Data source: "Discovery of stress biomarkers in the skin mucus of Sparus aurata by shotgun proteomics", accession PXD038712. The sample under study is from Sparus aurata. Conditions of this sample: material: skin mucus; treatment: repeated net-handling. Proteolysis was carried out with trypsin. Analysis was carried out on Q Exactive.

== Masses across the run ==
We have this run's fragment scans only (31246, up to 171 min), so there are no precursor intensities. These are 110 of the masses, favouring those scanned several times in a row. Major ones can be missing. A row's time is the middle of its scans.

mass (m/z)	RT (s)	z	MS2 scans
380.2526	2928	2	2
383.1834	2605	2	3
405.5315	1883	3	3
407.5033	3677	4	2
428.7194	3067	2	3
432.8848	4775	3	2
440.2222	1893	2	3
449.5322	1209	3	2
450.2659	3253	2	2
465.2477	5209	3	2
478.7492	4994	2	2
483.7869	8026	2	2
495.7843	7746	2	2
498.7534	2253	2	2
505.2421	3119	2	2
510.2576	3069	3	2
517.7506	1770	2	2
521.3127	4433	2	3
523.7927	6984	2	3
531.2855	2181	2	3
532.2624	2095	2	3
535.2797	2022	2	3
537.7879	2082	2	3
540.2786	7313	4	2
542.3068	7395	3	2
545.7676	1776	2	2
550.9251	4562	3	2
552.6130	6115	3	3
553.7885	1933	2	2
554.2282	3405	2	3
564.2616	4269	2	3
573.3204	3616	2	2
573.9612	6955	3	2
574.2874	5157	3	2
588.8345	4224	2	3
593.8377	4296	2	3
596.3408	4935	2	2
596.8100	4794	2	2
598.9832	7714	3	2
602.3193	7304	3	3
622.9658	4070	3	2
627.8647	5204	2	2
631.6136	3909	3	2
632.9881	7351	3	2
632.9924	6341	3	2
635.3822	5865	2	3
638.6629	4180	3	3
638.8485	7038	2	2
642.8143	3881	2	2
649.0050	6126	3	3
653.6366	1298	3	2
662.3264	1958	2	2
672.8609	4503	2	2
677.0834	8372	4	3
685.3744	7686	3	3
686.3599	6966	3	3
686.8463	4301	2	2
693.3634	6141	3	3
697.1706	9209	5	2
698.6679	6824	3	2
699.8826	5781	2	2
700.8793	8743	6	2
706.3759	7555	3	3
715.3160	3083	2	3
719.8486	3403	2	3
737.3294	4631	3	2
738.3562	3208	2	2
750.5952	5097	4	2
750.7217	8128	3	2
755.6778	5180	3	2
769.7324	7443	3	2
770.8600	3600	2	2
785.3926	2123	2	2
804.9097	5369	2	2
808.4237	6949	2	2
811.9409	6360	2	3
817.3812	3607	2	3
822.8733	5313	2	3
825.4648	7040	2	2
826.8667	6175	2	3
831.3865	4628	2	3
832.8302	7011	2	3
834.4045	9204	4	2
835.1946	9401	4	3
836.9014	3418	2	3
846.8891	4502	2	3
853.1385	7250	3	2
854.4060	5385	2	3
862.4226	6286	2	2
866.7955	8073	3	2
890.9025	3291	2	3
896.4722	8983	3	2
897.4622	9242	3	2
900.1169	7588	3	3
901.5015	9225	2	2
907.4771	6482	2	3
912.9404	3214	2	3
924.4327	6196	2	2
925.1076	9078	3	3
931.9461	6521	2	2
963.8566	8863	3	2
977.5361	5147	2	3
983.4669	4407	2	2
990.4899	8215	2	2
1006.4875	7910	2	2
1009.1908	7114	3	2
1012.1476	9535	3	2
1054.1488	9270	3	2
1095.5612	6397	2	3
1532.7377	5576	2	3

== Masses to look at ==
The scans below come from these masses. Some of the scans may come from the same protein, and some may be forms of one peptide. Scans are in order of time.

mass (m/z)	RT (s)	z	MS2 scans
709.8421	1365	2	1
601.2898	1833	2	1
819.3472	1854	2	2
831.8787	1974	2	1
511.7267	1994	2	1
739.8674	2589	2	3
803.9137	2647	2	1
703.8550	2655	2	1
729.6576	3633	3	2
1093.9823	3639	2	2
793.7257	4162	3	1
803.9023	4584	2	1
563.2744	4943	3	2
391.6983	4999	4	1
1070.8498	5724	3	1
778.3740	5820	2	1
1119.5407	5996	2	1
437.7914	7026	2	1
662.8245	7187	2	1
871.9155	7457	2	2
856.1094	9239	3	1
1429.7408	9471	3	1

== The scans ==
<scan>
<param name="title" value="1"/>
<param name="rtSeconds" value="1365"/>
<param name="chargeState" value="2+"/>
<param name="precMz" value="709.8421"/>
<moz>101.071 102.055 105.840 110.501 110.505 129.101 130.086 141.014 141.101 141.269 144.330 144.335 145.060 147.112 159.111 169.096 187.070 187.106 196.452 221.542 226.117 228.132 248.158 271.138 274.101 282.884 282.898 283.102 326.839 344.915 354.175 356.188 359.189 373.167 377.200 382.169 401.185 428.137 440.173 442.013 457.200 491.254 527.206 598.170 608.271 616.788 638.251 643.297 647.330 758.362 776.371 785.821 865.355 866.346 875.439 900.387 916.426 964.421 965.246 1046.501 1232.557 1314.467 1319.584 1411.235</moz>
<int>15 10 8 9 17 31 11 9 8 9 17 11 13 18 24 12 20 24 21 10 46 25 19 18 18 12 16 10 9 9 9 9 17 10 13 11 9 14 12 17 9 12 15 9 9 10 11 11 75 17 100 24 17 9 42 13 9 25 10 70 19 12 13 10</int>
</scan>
Proposed peptide: VSGEGNVEGGGVETK
Posterior probability: 99%
Protein: Ribosome production factor 1 (RPF1, A0A671YNW9)
Peak annotations:
102.055: imm E
129.101: y1-H2O
130.086: y1-NH3
145.060: int. SG
147.112: y1
159.111: a2
169.096: b2-H2O
187.070: int. GE
187.106: b2
226.117: b3-H2O
248.158: y2
271.138: int. GNV
274.101: int. SGE
359.189: y3-H2O
373.167: b4
377.200: y3
527.206: b6-NH3
608.271: y13-NH3++
616.788: y13++
643.297: b7
647.330: y7
758.362: y8-H2O
776.371: y8
875.439: y9
1046.501: y11
1232.557: y13
1319.584: y14

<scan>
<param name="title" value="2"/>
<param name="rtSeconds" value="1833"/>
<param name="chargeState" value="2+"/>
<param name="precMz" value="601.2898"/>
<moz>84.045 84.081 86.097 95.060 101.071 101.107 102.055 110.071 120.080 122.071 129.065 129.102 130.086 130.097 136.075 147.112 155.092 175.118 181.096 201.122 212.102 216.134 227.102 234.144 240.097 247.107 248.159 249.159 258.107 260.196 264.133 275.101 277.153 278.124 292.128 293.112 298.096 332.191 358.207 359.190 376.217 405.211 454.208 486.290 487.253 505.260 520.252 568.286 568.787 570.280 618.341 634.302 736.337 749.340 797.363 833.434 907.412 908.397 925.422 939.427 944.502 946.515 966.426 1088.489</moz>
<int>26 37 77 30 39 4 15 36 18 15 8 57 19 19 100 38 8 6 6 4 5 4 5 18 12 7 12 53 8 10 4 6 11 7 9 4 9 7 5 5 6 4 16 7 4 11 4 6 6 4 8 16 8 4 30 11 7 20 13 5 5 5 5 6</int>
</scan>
Proposed peptide: LYQYEEQTK
Posterior probability: 99%
Protein: Ezrin b (EZR, A0A671VIE1)
Peak annotations:
84.045: imm E-H2O
84.081: imm K-NH3
86.097: imm L/I
101.071: imm Q
101.107: imm K
102.055: imm E
129.102: y1-H2O
130.086: y1-NH3
136.075: imm Y
147.112: y1
240.097: int. EQ-H2O
248.159: y2
249.159: a2
258.107: int. EQ
264.133: int. YQ-CO
275.101: int. YE-H2O
277.153: b2
292.128: int. YQ
293.112: int. YE
358.207: y3-H2O
359.190: y3-NH3
376.217: y3
405.211: b3
454.208: y7-H2O++
487.253: y4-H2O
505.260: y4
634.302: y5
797.363: y6
907.412: y7-H2O
908.397: y7-NH3
925.422: y7
1088.489: y8

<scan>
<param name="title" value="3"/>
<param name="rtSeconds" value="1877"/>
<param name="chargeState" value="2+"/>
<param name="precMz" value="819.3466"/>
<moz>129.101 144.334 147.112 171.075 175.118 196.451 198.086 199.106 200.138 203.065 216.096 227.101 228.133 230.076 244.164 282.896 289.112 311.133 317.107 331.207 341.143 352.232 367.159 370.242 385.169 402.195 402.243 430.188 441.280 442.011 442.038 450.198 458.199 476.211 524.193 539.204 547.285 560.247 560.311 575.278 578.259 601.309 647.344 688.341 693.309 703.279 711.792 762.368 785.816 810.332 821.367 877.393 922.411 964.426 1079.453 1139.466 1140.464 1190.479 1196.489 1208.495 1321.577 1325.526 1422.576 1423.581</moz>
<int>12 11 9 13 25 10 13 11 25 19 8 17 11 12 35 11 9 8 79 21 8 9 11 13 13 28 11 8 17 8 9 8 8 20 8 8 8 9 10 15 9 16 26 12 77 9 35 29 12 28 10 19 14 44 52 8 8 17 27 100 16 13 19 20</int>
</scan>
Proposed peptide: SDNIEDSDDSSAAGVR
Posterior probability: 99%
Protein: Nuclear GTPase SLIP-GC-like (LOC115575308, A0A671Y207)
Peak annotations:
175.118: y1
200.138: int. NI-CO
203.065: b2
228.133: int. NI
230.076: int. DN
289.112: a3
317.107: b3
331.207: y3
402.195: a4
402.243: y4
430.188: b4
560.311: y6
647.344: y7
762.368: y8
810.332: precursor-H2O++
877.393: y9
964.426: y10
1079.453: y11
1190.479: y12-H2O
1208.495: y12
1321.577: y13

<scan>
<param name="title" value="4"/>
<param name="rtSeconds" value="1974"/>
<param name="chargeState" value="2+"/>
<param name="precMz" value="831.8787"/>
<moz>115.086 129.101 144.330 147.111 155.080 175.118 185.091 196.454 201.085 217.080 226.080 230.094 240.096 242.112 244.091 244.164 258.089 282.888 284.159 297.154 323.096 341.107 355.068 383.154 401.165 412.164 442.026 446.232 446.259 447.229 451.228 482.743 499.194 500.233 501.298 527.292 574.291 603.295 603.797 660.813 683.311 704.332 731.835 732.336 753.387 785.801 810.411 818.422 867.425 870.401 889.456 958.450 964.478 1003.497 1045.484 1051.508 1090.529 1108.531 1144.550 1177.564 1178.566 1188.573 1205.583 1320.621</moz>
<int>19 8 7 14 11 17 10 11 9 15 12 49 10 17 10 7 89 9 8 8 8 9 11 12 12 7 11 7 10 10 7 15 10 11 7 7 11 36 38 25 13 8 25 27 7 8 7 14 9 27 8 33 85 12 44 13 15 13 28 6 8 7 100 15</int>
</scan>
Proposed peptide: EAPC(cam)PGSPGGPETGPPR
Posterior probability: 99%
Protein: Transcription factor ETV6 (etv6, A0A671YL78)
Peak annotations:
175.118: y1
201.085: b2
242.112: int. PGS
412.164: int. PC(cam)PG
482.743: y10++
499.194: int. PC(cam)PGS
527.292: y5
603.295: y13++
603.797: y13++ isotope
683.311: y14++
731.835: y15++
732.336: y15++ isotope
753.387: y7
810.411: y8
867.425: y9
964.478: y10
1051.508: y11
1090.529: y12-H2O
1108.531: y12
1205.583: y13

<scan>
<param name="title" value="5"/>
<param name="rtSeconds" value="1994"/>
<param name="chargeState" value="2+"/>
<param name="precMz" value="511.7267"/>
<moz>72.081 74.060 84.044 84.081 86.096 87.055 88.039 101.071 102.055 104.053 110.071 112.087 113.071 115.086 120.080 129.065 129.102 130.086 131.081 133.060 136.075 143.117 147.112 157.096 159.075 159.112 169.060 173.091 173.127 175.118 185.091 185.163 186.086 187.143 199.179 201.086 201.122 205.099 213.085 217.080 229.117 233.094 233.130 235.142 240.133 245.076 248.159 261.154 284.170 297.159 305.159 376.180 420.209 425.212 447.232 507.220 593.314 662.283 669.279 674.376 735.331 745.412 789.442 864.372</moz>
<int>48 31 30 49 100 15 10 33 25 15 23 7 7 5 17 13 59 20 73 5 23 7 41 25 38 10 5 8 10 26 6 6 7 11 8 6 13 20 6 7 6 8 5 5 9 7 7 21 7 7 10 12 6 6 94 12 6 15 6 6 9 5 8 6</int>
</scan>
Proposed peptide: SAEDLMDNK
Posterior probability: 99%
Protein: Nuclear GTPase SLIP-GC-like (LOC115575308, A0A671Y207)
Peak annotations:
84.044: imm E-H2O
84.081: imm K-NH3
86.096: imm L/I
87.055: imm N
88.039: imm D
102.055: imm E
104.053: imm M
129.102: y1-H2O
130.086: y1-NH3
131.081: a2
147.112: y1
159.075: b2
261.154: y2
376.180: y3
507.220: y4
735.331: y6
864.372: y7

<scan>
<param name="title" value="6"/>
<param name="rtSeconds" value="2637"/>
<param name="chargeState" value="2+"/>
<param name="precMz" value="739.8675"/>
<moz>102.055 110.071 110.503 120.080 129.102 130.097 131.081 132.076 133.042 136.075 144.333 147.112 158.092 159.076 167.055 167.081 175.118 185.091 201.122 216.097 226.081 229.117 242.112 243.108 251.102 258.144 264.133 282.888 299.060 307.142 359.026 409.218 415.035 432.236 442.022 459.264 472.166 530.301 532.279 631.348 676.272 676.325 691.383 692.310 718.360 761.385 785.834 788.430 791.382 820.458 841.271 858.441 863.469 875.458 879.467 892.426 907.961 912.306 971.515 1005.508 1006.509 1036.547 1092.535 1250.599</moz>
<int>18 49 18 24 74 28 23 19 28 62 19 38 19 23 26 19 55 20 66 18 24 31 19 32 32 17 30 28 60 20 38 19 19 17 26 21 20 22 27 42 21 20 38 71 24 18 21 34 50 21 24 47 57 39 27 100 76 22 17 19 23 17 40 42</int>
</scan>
Proposed peptide: VEGTSLTVC(cam)GTGAAR
Posterior probability: 99%
Protein: GDP-L-fucose synthase (GFUS, A0A671UWY8)
Peak annotations:
102.055: imm E
133.042: imm C(cam)
158.092: y1-NH3
175.118: y1
201.122: a2
216.097: int. GTG
229.117: b2
258.144: a3
532.279: y6
692.310: y7
791.382: y8
892.426: y9
1005.508: y10
1006.509: y10 isotope
1092.535: y11
1250.599: y13

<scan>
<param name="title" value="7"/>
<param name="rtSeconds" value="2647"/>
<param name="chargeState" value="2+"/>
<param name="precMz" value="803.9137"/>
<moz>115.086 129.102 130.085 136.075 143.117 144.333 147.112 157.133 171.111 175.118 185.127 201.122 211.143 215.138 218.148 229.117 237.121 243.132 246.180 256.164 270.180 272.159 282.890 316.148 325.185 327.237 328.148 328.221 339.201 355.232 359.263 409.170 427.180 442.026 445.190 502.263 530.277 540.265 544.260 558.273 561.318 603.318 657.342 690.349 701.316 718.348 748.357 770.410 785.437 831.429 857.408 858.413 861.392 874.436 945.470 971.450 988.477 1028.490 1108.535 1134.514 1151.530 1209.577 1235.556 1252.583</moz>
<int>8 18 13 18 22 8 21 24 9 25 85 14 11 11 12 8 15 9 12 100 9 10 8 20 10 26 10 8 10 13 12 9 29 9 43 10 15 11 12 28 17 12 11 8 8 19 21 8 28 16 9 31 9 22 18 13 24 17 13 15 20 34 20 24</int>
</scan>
Proposed peptide: LAAVTYNGVDNN(deam)RAK
Posterior probability: 80%
Not ruled out: LAAVTYNGVDN(deam)NRAK, 15%
The site of the modification is ambiguous.
Protein: Septin (SEPTIN7, A0A671WQN1)
Peak annotations (top candidate):
129.102: y1-H2O
130.085: y1-NH3
136.075: imm Y
143.117: int. AV-CO
147.112: y1
157.133: a2
171.111: int. AV
185.127: b2
201.122: y2-NH3
218.148: y2
256.164: b3
272.159: int. AVT
327.237: a4
355.232: b4
603.318: y5
701.316: y6-NH3
718.348: y6
857.408: y8-NH3
874.436: y8
971.450: y9-NH3
988.477: y9
1134.514: y10-NH3
1151.530: y10
1235.556: y11-NH3
1252.583: y11

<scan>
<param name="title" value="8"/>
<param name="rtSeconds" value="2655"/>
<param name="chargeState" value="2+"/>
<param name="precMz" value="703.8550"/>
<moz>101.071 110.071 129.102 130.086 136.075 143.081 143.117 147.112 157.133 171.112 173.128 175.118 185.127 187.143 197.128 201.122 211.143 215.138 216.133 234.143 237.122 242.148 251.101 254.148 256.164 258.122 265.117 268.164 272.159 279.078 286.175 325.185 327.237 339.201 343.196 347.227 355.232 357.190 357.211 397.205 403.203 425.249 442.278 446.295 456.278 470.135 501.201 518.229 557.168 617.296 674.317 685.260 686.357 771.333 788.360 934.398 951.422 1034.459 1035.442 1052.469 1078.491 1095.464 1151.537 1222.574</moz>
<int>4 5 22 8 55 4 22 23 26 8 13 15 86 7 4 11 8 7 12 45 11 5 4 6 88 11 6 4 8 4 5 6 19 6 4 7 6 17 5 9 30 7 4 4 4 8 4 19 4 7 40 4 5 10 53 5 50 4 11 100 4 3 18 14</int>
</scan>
Proposed peptide: LAAVTYNGVDNNR
Posterior probability: 99%
Protein: Septin (SEPTIN7, A0A671WQN1)
Peak annotations:
136.075: imm Y
143.081: int. AA
143.117: int. AV-CO
157.133: a2
171.112: int. AV
173.128: int. VT-CO
175.118: y1
185.127: b2
201.122: int. VT
237.122: int. TY-CO
242.148: int. AAV
254.148: int. AVT-H2O
256.164: b3
265.117: int. TY
272.159: int. AVT
327.237: a4
343.196: int. AAVT
355.232: b4
403.203: y3
456.278: b5
501.201: y4-NH3
518.229: y4
617.296: y5
674.317: y6
771.333: y7-NH3
788.360: y7
934.398: y8-NH3
951.422: y8
1034.459: y9-H2O
1035.442: y9-NH3
1052.469: y9
1151.537: y10
1222.574: y11

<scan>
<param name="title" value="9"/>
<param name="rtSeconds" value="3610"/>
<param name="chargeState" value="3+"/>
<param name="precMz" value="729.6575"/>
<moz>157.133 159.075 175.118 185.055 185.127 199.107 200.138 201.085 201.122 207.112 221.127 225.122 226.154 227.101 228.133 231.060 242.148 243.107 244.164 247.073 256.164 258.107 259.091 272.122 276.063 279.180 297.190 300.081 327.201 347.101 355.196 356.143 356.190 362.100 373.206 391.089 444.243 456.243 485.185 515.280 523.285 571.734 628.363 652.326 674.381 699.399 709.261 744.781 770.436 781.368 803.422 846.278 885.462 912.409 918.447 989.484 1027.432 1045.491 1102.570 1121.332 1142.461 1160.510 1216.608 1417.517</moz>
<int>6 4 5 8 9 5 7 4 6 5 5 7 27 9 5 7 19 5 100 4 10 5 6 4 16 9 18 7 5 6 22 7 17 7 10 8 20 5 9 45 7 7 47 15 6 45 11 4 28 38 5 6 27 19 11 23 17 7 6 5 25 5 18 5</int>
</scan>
Proposed peptide: KPAPEEEMDDC(cam)DAALAAEPK
Posterior probability: 99%
Protein: Eukaryotic translation elongation factor 1 gamma (EEF1G, A0A671VTB7)
Peak annotations:
157.133: int. AL-CO
185.127: int. AL
199.107: int. PE-CO
201.085: int. AE
226.154: b2
227.101: int. PE
231.060: int. DD
244.164: y2
247.073: int. MD
256.164: int. AAL
258.107: int. DAA
259.091: int. EE
272.122: int. AAE
276.063: int. DC(cam)
279.180: b3-H2O
297.190: b3
327.201: int. AALA
347.101: int. C(cam)DA
355.196: y3-H2O
356.143: int. PEE
362.100: int. MDD
373.206: y3
391.089: int. DDC(cam)
444.243: y4
485.185: int. PEEE
515.280: y5
523.285: b5
571.734: b10++
628.363: y6
652.326: b6
699.399: y7
709.261: b12++
744.781: b13++
770.436: y8
781.368: b7
885.462: y9
912.409: b8
1027.432: b9
1045.491: y10
1142.461: b10
1160.510: y11
1417.517: b12
Looks chimeric with: IQNLADETAQNLK, 2+, precursor 729.38. Ions: b2 242.148, b3 356.190, y6 674.381, y7 803.422, y8 918.447, y9 989.484, y10 1102.570, y11 1216.608

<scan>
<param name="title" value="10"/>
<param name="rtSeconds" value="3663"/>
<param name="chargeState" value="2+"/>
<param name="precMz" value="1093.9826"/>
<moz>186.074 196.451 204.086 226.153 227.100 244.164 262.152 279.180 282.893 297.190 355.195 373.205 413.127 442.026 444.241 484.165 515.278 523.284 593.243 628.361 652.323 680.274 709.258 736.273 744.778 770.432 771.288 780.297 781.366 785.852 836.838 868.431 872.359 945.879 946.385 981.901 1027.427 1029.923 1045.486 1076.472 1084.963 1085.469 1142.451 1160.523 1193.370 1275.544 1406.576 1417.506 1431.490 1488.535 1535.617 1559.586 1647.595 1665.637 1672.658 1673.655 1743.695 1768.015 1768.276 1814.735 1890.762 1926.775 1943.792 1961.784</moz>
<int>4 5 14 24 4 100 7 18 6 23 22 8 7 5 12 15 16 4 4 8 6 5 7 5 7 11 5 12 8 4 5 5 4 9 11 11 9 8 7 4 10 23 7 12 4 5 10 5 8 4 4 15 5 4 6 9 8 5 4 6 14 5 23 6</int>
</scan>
Same neutral mass as scan 9, in a different charge state. Recurring here: that scan's y2, y3, y4, y5, y6, y8, y10 and y11.
Proposed peptide: KPAPEEEMDDC(cam)DAALAAEPK
Posterior probability: 99%
Protein: Eukaryotic translation elongation factor 1 gamma (EEF1G, A0A671VTB7)
Peak annotations:
226.153: b2
227.100: int. PE
244.164: y2
279.180: b3-H2O
297.190: b3
355.195: y3-H2O
373.205: y3
444.241: y4
515.278: y5
523.284: b5
628.361: y6
652.323: b6
709.258: b12++
736.273: b13-NH3++
744.778: b13++
770.432: y8
771.288: b14-H2O++
780.297: b14++
781.366: b7
836.838: b15++
868.431: y9-NH3
872.359: b16++
945.879: y17++
946.385: y17++ isotope
1027.427: b9
1029.923: y19++
1045.486: y10
1084.963: precursor-H2O++
1085.469: precursor-NH3++
1142.451: b10
1160.523: y11
1275.544: y12
1406.576: y13
1417.506: b12
1488.535: b13
1535.617: y14
1559.586: b14
1672.658: b15
1673.655: b15 isotope
1743.695: b16
1814.735: b17
1890.762: y17
1926.775: b18-NH3
1943.792: b18
1961.784: y18

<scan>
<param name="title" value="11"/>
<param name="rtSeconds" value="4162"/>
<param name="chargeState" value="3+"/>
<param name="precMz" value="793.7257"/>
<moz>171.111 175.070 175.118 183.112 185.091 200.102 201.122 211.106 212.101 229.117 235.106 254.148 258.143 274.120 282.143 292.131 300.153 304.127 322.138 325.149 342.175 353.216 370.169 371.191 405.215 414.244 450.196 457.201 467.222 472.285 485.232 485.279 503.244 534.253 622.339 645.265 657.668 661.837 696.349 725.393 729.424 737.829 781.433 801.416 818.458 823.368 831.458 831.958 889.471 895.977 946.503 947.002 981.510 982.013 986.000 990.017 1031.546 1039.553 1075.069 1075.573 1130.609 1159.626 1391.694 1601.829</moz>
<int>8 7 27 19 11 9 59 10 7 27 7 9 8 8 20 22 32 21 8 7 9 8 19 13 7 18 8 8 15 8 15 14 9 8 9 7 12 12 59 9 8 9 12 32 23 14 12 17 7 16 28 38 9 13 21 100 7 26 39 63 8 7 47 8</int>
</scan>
Proposed peptide: SSFSPSANPLPNSTSSPVHAPAAR
Posterior probability: 90%
Protein: Transcription factor ETV6 (etv6, A0A671YL78)
Peak annotations:
175.070: b2
175.118: y1
304.127: b3-H2O
322.138: b3
370.169: int. PSAN
371.191: int. SSPV
414.244: y4
467.222: int. PSANP
485.279: y5
622.339: y6
696.349: y14++
801.416: y16++
818.458: y8
986.000: y20++
1391.694: y14
1601.829: y16

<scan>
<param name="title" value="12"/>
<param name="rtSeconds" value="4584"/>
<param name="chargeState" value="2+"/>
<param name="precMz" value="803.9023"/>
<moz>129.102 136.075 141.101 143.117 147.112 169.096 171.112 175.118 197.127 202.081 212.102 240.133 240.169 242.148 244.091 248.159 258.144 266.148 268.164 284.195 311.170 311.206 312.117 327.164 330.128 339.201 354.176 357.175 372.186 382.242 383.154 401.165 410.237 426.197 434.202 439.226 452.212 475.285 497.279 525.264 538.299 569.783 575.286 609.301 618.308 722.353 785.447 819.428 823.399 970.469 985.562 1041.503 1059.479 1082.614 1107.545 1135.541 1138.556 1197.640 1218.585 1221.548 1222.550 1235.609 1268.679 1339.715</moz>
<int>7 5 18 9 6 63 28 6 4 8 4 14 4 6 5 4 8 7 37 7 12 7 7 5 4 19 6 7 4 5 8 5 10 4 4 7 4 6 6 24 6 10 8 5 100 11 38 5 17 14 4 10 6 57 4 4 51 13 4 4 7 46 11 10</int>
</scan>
Proposed peptide: VASNPPAFTFGQTNR
Posterior probability: 99%
Protein: Eukaryotic translation elongation factor 1 gamma (EEF1G, A0A671VTB7)
Peak annotations:
141.101: int. PA-CO
143.117: a2
169.096: int. PA
171.112: b2
175.118: y1
202.081: int. SN
212.102: int. NP
240.133: b3-H2O
258.144: b3
266.148: int. PPA
354.176: b4-H2O
372.186: b4
434.202: int. TFGQ
452.212: b5-NH3
569.783: y10++
575.286: y5
609.301: y11-H2O++
618.308: y11++
722.353: y6
823.399: y7
970.469: y8
1041.503: y9
1138.556: y10
1218.585: y11-NH3
1235.609: y11

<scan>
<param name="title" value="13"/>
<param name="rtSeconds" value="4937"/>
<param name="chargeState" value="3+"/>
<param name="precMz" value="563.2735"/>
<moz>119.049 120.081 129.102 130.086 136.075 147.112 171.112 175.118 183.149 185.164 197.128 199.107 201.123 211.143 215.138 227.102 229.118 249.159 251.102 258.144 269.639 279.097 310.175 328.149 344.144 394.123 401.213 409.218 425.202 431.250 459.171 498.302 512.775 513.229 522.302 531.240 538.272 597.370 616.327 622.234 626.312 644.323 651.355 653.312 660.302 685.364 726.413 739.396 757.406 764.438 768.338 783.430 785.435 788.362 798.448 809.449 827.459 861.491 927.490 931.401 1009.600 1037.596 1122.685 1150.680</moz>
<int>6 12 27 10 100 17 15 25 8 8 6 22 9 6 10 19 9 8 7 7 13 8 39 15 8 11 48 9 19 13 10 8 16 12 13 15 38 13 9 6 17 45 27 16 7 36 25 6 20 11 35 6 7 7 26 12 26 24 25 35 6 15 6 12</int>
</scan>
Proposed peptide: KEDGTLLYDDIDYK
Posterior probability: 99%
Protein: alcohol dehydrogenase (NADP(+)) (AKR1A1, A0A671UXD9)
Peak annotations:
129.102: y1-H2O
130.086: y1-NH3
136.075: imm Y
147.112: y1
258.144: b2
310.175: y2
344.144: int. DDI
394.123: int. YDD
425.202: y3
459.171: int. DDID
513.229: b5-H2O
531.240: b5
616.327: a6
626.312: b6-H2O
644.323: b6
653.312: y5
739.396: b7-H2O
757.406: b7
768.338: y6
931.401: y7
Looks chimeric with: LREVVETPLLHPER, 3+, precursor 563.32. Ions: y1 175.118, y3 401.213, b4 498.302, y4 538.272, b5 597.370, y5 651.355, b6 726.413, y6 764.438, b7 827.459, y7 861.491, b9 1037.596, b10 1150.680

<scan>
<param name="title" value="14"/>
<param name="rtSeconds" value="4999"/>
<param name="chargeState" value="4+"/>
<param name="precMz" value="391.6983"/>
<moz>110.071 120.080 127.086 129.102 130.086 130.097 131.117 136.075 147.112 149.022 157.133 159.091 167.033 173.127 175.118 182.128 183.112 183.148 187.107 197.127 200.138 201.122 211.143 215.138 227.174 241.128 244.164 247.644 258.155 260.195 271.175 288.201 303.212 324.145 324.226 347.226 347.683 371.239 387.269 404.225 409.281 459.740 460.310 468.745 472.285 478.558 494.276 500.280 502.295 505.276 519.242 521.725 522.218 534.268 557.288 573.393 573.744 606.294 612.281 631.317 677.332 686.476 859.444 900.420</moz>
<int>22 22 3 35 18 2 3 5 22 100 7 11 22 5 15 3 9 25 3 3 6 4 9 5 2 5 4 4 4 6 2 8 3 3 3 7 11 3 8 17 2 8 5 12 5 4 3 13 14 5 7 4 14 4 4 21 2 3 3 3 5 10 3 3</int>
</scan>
Proposed peptide: IQVWHEEHGGMLK
Posterior probability: 99%
Protein: Ezrin b (EZR, A0A671VIE1)
Peak annotations:
110.071: imm H
129.102: y1-H2O
130.086: y1-NH3
147.112: y1
159.091: imm W
260.195: y2
505.276: y5
519.242: y9++
612.281: y10++
900.420: y8

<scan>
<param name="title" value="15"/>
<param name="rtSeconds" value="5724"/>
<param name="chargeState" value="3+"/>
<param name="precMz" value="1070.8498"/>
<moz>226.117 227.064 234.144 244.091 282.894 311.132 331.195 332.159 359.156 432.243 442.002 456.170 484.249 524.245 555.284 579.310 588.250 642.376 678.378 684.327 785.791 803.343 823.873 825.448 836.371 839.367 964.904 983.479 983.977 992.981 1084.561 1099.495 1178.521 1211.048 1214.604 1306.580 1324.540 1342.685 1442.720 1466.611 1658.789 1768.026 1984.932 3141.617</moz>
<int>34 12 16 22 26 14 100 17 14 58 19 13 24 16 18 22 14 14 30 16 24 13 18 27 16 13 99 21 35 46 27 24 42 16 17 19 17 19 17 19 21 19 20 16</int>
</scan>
Proposed peptide: NLQQAETQDAQPQTSQTQETSAFVFTPSK
Posterior probability: 90%
Protein: Zgc:112185 (c20h8orf33, A0A671WIE7)
Peak annotations:
226.117: int. QP
234.144: y2
244.091: int. QD
331.195: y3
359.156: int. ETQ
432.243: y4
484.249: b4
555.284: b5
579.310: y5
678.378: y6
684.327: b6
825.448: y7
983.479: y18-H2O++
983.977: y18-H2O++ isotope
1084.561: y10
1099.495: b10
1442.720: y13
Looks chimeric with: VIPSFMC(cam)QGGDITNSDGTGGK, 2+, precursor 1070.98. Ions: y9 836.371, y13 1178.521, y14 1306.580, y15 1466.611

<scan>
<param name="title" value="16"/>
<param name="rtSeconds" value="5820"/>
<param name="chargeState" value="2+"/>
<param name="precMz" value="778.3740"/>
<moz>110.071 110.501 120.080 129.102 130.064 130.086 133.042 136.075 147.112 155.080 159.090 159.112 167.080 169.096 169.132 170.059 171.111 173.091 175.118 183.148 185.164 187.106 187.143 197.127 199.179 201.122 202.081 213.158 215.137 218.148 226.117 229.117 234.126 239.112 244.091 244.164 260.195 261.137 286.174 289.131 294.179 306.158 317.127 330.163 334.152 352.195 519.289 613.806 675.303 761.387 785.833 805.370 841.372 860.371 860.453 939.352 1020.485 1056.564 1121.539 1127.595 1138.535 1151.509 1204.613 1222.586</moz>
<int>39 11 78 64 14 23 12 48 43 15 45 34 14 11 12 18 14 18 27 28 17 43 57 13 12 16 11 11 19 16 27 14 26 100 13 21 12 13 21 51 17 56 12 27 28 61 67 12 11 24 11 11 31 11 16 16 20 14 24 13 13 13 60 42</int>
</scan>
Proposed peptide: WFTTC(cam)VNQPQFK
Posterior probability: 99%
Protein: Eukaryotic translation elongation factor 1 gamma (EEF1G, A0A671VTB7)
Peak annotations:
120.080: imm F
129.102: y1-H2O
130.086: y1-NH3
133.042: imm C(cam)
147.112: y1
159.090: imm W
294.179: y2
306.158: a2
334.152: b2
519.289: y4
761.387: y6
860.453: y7
1020.485: y8
1121.539: y9
1222.586: y10

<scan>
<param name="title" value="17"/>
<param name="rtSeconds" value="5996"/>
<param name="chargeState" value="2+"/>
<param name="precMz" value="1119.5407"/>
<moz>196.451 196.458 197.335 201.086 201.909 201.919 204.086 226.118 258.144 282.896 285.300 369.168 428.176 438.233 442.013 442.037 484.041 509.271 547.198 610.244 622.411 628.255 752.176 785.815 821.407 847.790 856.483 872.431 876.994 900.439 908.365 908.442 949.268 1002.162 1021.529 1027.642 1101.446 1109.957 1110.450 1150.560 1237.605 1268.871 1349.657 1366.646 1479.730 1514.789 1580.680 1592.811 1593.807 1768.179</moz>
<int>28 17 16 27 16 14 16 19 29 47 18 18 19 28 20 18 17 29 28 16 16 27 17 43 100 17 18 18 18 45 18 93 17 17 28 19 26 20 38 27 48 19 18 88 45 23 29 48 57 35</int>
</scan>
Proposed peptide: AESDGSVLLESEISPNTAYQK
Posterior probability: 99%
Protein: Serine/threonine-protein phosphatase 4 regulatory subunit 3 (PPP4R3C, A0A671XWW2)
Peak annotations:
201.086: b2
258.144: y2-NH3
438.233: y3
509.271: y4
547.198: b6
628.255: b7-H2O
821.407: y7
872.431: b9
908.442: y8
1021.529: y9
1150.560: y10
1237.605: y11
1366.646: y12
1479.730: y13
1592.811: y14
1593.807: y14 isotope

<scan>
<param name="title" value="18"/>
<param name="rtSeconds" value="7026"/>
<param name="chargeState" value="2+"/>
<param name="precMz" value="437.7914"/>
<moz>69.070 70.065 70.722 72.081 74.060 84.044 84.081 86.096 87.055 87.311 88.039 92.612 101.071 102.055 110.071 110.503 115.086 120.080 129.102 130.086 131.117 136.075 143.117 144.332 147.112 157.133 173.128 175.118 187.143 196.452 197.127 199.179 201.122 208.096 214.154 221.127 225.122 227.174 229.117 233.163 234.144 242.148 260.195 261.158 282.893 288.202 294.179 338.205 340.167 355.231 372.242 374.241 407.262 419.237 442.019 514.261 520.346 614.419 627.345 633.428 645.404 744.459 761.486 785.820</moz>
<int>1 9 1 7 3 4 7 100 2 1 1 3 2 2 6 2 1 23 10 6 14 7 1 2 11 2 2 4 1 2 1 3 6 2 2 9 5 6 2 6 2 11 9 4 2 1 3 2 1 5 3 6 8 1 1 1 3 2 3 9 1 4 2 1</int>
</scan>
Proposed peptide: LQLIFLK
Posterior probability: 95%
Protein: Nuclear GTPase SLIP-GC-like (LOC115575308, A0A671Y207)
Peak annotations:
84.044: imm Q-NH3
84.081: imm K-NH3
86.096: imm L/I
101.071: imm Q
120.080: imm F
129.102: y1-H2O
130.086: y1-NH3
147.112: y1
199.179: int. LI-CO
214.154: a2
225.122: b2-NH3
227.174: int. LI
233.163: int. IF-CO
242.148: b2
260.195: y2
261.158: int. IF
338.205: b3-NH3
355.231: b3
374.241: int. LIF
407.262: y3
520.346: y4
633.428: y5
744.459: y6-NH3
761.486: y6

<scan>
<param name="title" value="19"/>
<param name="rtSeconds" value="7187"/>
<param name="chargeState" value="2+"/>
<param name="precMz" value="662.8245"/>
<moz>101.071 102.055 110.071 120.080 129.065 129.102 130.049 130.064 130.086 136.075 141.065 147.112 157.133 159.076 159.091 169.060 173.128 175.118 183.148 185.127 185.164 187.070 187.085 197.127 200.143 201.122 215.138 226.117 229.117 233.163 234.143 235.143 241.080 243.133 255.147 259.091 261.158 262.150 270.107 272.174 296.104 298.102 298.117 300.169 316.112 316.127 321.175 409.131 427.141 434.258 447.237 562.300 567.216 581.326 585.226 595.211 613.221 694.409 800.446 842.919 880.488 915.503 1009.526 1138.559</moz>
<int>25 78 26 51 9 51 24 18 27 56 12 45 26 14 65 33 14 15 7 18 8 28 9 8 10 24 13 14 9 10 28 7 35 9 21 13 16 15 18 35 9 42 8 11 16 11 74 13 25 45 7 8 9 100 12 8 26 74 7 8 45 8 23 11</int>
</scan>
Proposed peptide: EGEEWIFLSSK
Posterior probability: 99%
Protein: GDP-L-fucose synthase (GFUS, A0A671UWY8)
Peak annotations:
102.055: a1
120.080: imm F
129.102: y1-H2O
130.086: y1-NH3
147.112: y1
159.076: a2
159.091: imm W
169.060: b2-H2O
173.128: int. LS-CO
187.070: b2
201.122: int. LS
233.163: int. IF-CO
234.143: y2
241.080: int. EE-H2O
259.091: int. EE
261.158: int. IF
272.174: int. WI-CO
298.102: b3-H2O
298.117: int. EW-H2O
300.169: int. WI
316.112: b3
316.127: int. EW
321.175: y3
427.141: b4-H2O
434.258: y4
447.237: int. WIF
581.326: y5
613.221: b5-H2O
694.409: y6
880.488: y7
1009.526: y8

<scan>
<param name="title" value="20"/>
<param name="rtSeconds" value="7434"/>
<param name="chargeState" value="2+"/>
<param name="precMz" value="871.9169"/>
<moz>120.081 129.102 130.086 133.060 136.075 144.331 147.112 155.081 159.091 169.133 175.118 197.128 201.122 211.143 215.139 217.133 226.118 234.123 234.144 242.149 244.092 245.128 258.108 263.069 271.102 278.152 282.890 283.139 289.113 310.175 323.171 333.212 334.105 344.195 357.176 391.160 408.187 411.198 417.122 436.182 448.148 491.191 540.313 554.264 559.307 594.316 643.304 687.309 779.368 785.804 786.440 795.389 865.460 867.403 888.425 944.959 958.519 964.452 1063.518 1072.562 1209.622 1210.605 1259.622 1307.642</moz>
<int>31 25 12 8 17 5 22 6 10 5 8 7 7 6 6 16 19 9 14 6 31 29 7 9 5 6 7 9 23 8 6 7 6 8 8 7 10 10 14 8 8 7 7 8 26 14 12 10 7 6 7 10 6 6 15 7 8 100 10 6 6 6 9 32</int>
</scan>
Proposed peptide: SSNFPFVPGQQFEMK
Posterior probability: 99%
Protein: Galectin (LOC115597236, A0A671TPT3)
Peak annotations:
120.081: imm F
129.102: y1-H2O
130.086: y1-NH3
147.112: y1
271.102: b3-H2O
278.152: y2
283.139: int. PGQ
289.113: b3
344.195: int. PFV
408.187: a4
411.198: int. PGQQ
436.182: b4
554.264: y4
687.309: int. PGQQFE
779.368: b7
867.403: y7
964.452: y8
1063.518: y9
1210.605: y10
1307.642: y11

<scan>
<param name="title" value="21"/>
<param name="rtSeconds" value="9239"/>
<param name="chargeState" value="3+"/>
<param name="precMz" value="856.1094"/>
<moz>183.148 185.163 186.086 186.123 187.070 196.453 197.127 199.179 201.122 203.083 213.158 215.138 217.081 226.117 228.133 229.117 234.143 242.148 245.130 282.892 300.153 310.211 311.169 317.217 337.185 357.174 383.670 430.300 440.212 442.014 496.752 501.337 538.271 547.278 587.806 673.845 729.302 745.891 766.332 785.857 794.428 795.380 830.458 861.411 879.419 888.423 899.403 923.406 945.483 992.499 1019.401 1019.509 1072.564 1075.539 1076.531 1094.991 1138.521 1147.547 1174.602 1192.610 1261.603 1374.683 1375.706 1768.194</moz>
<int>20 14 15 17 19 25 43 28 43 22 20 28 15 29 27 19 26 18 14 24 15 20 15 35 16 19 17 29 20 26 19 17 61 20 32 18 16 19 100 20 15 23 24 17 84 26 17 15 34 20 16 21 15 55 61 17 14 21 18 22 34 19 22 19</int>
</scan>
Proposed peptide: HEAGEEILITVLNAMDEEAAIGIK
Posterior probability: 99%
Protein: Eukaryotic translation initiation factor 5A (EIF5A, A0A671W771)
Peak annotations:
185.163: int. VL-CO
186.086: int. NA
187.070: int. GE
197.127: int. IT-H2O
201.122: int. TV
203.083: int. AM
213.158: int. VL
215.138: int. IT
228.133: int. LN
242.148: int. AIG
317.217: y3
383.670: b7++
430.300: y4
440.212: b8++
496.752: b9++
501.337: y5
538.271: b10-H2O++
547.278: b10++
587.806: b11-H2O++
745.891: b14++
766.332: b7
830.458: y8
861.411: b8-H2O
879.419: b8
945.483: y9
992.499: b9
1075.539: b10-H2O
1076.531: y10
1174.602: b11-H2O
1192.610: b11
1261.603: y12
1374.683: y13

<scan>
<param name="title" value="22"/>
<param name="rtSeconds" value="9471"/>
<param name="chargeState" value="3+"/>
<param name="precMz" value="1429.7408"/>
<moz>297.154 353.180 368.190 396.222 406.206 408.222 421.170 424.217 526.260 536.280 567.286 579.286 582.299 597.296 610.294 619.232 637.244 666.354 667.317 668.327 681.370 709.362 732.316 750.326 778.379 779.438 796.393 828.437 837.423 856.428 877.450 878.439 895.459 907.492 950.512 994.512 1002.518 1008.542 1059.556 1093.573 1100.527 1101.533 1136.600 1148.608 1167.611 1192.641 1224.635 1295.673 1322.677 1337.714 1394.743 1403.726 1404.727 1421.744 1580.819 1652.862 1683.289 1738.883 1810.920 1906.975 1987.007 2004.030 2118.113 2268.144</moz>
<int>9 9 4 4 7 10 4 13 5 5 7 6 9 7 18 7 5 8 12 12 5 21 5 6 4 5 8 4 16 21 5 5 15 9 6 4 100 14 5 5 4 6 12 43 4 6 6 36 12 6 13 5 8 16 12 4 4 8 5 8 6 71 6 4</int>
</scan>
Proposed peptide: GATPQAAAQVLQWVSFADSEIIPPASAWVFPTLGIMQFNK
Posterior probability: 99%
Protein: Eukaryotic translation elongation factor 1 gamma (EEF1G, A0A671VTB7)
Peak annotations:
297.154: int. PQA
353.180: int. PPAS
368.190: int. PQAA
408.222: y3
421.170: int. SFAD
424.217: int. PPASA
526.260: b6
536.280: y4
567.286: int. PQAAAQ
579.286: b7-H2O
597.296: b7
610.294: int. PPASAW
667.317: y5
668.327: b8
778.379: b9-H2O
796.393: b9
837.423: y7
877.450: b10-H2O
878.439: b10-NH3
895.459: b10
950.512: y8
1002.518: y18++
1008.542: b11
1136.600: b12
1148.608: y10
1295.673: y11
1322.677: b13
1394.743: y12
1403.726: b14-H2O
1404.727: b14-NH3
1421.744: b14
1580.819: y13
1738.883: y15
1906.975: y17
1987.007: y18-NH3
2004.030: y18

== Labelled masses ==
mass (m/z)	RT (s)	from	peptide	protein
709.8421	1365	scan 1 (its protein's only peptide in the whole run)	VSGEGNVEGGGVETK	RPF1 (rests on one peptide)
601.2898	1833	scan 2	LYQYEEQTK	EZR
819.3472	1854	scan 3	SDNIEDSDDSSAAGVR	Nuclear GTPase SLIP-GC-like (A0A671Y207)
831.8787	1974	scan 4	EAPC(cam)PGSPGGPETGPPR	etv6
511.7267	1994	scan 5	SAEDLMDNK	Nuclear GTPase SLIP-GC-like (A0A671Y207)
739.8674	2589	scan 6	VEGTSLTVC(cam)GTGAAR	GFUS
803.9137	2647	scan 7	LAAVTYNGVDNN(deam)RAK (site uncertain)	SEPTIN7
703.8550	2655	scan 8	LAAVTYNGVDNNR	SEPTIN7
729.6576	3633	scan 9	KPAPEEEMDDC(cam)DAALAAEPK	EEF1G
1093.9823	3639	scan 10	KPAPEEEMDDC(cam)DAALAAEPK	EEF1G
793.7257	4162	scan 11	SSFSPSANPLPNSTSSPVHAPAAR	etv6
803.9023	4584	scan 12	VASNPPAFTFGQTNR	EEF1G
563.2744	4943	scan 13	KEDGTLLYDDIDYK	AKR1A1
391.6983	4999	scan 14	IQVWHEEHGGMLK	EZR
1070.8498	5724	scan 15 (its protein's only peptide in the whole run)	NLQQAETQDAQPQTSQTQETSAFVFTPSK	c20h8orf33 (rests on one peptide)
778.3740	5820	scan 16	WFTTC(cam)VNQPQFK	EEF1G
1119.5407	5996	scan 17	AESDGSVLLESEISPNTAYQK	PPP4R3C
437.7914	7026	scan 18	LQLIFLK	Nuclear GTPase SLIP-GC-like (A0A671Y207)
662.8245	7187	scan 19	EGEEWIFLSSK	GFUS
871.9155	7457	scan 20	SSNFPFVPGQQFEMK	Galectin (A0A671TPT3)
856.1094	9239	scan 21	HEAGEEILITVLNAMDEEAAIGIK	EIF5A
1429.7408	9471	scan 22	GATPQAAAQVLQWVSFADSEIIPPASAWVFPTLGIMQFNK	EEF1G

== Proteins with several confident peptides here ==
- Scans 2 and 14: 2 peptides of Ezrin b (EZR, A0A671VIE1). These scans cover residues 245-257 and 424-432 of its 658 residues.
- Scans 3, 5 and 18: 3 peptides of Nuclear GTPase SLIP-GC-like (LOC115575308, A0A671Y207). These scans cover residues 283-291, 430-445 and 682-688 of its 836 residues.
- Scans 4 and 11: 2 peptides of Transcription factor ETV6 (etv6, A0A671YL78). These scans cover residues 14-37 and 241-257 of its 469 residues.
- Scans 6 and 19: 2 peptides of GDP-L-fucose synthase (GFUS, A0A671UWY8). These scans cover residues 37-47 and 203-217 of its 324 residues.
- Scans 7 and 8: 2 peptides of Septin (SEPTIN7, A0A671WQN1). These scans cover residues 299-313 of its 431 residues.
- Scans 9, 10, 12, 16 and 22: 4 peptides of Eukaryotic translation elongation factor 1 gamma (EEF1G, A0A671VTB7). These scans cover residues 34-48, 89-128, 193-204 and 259-278 of its 432 residues.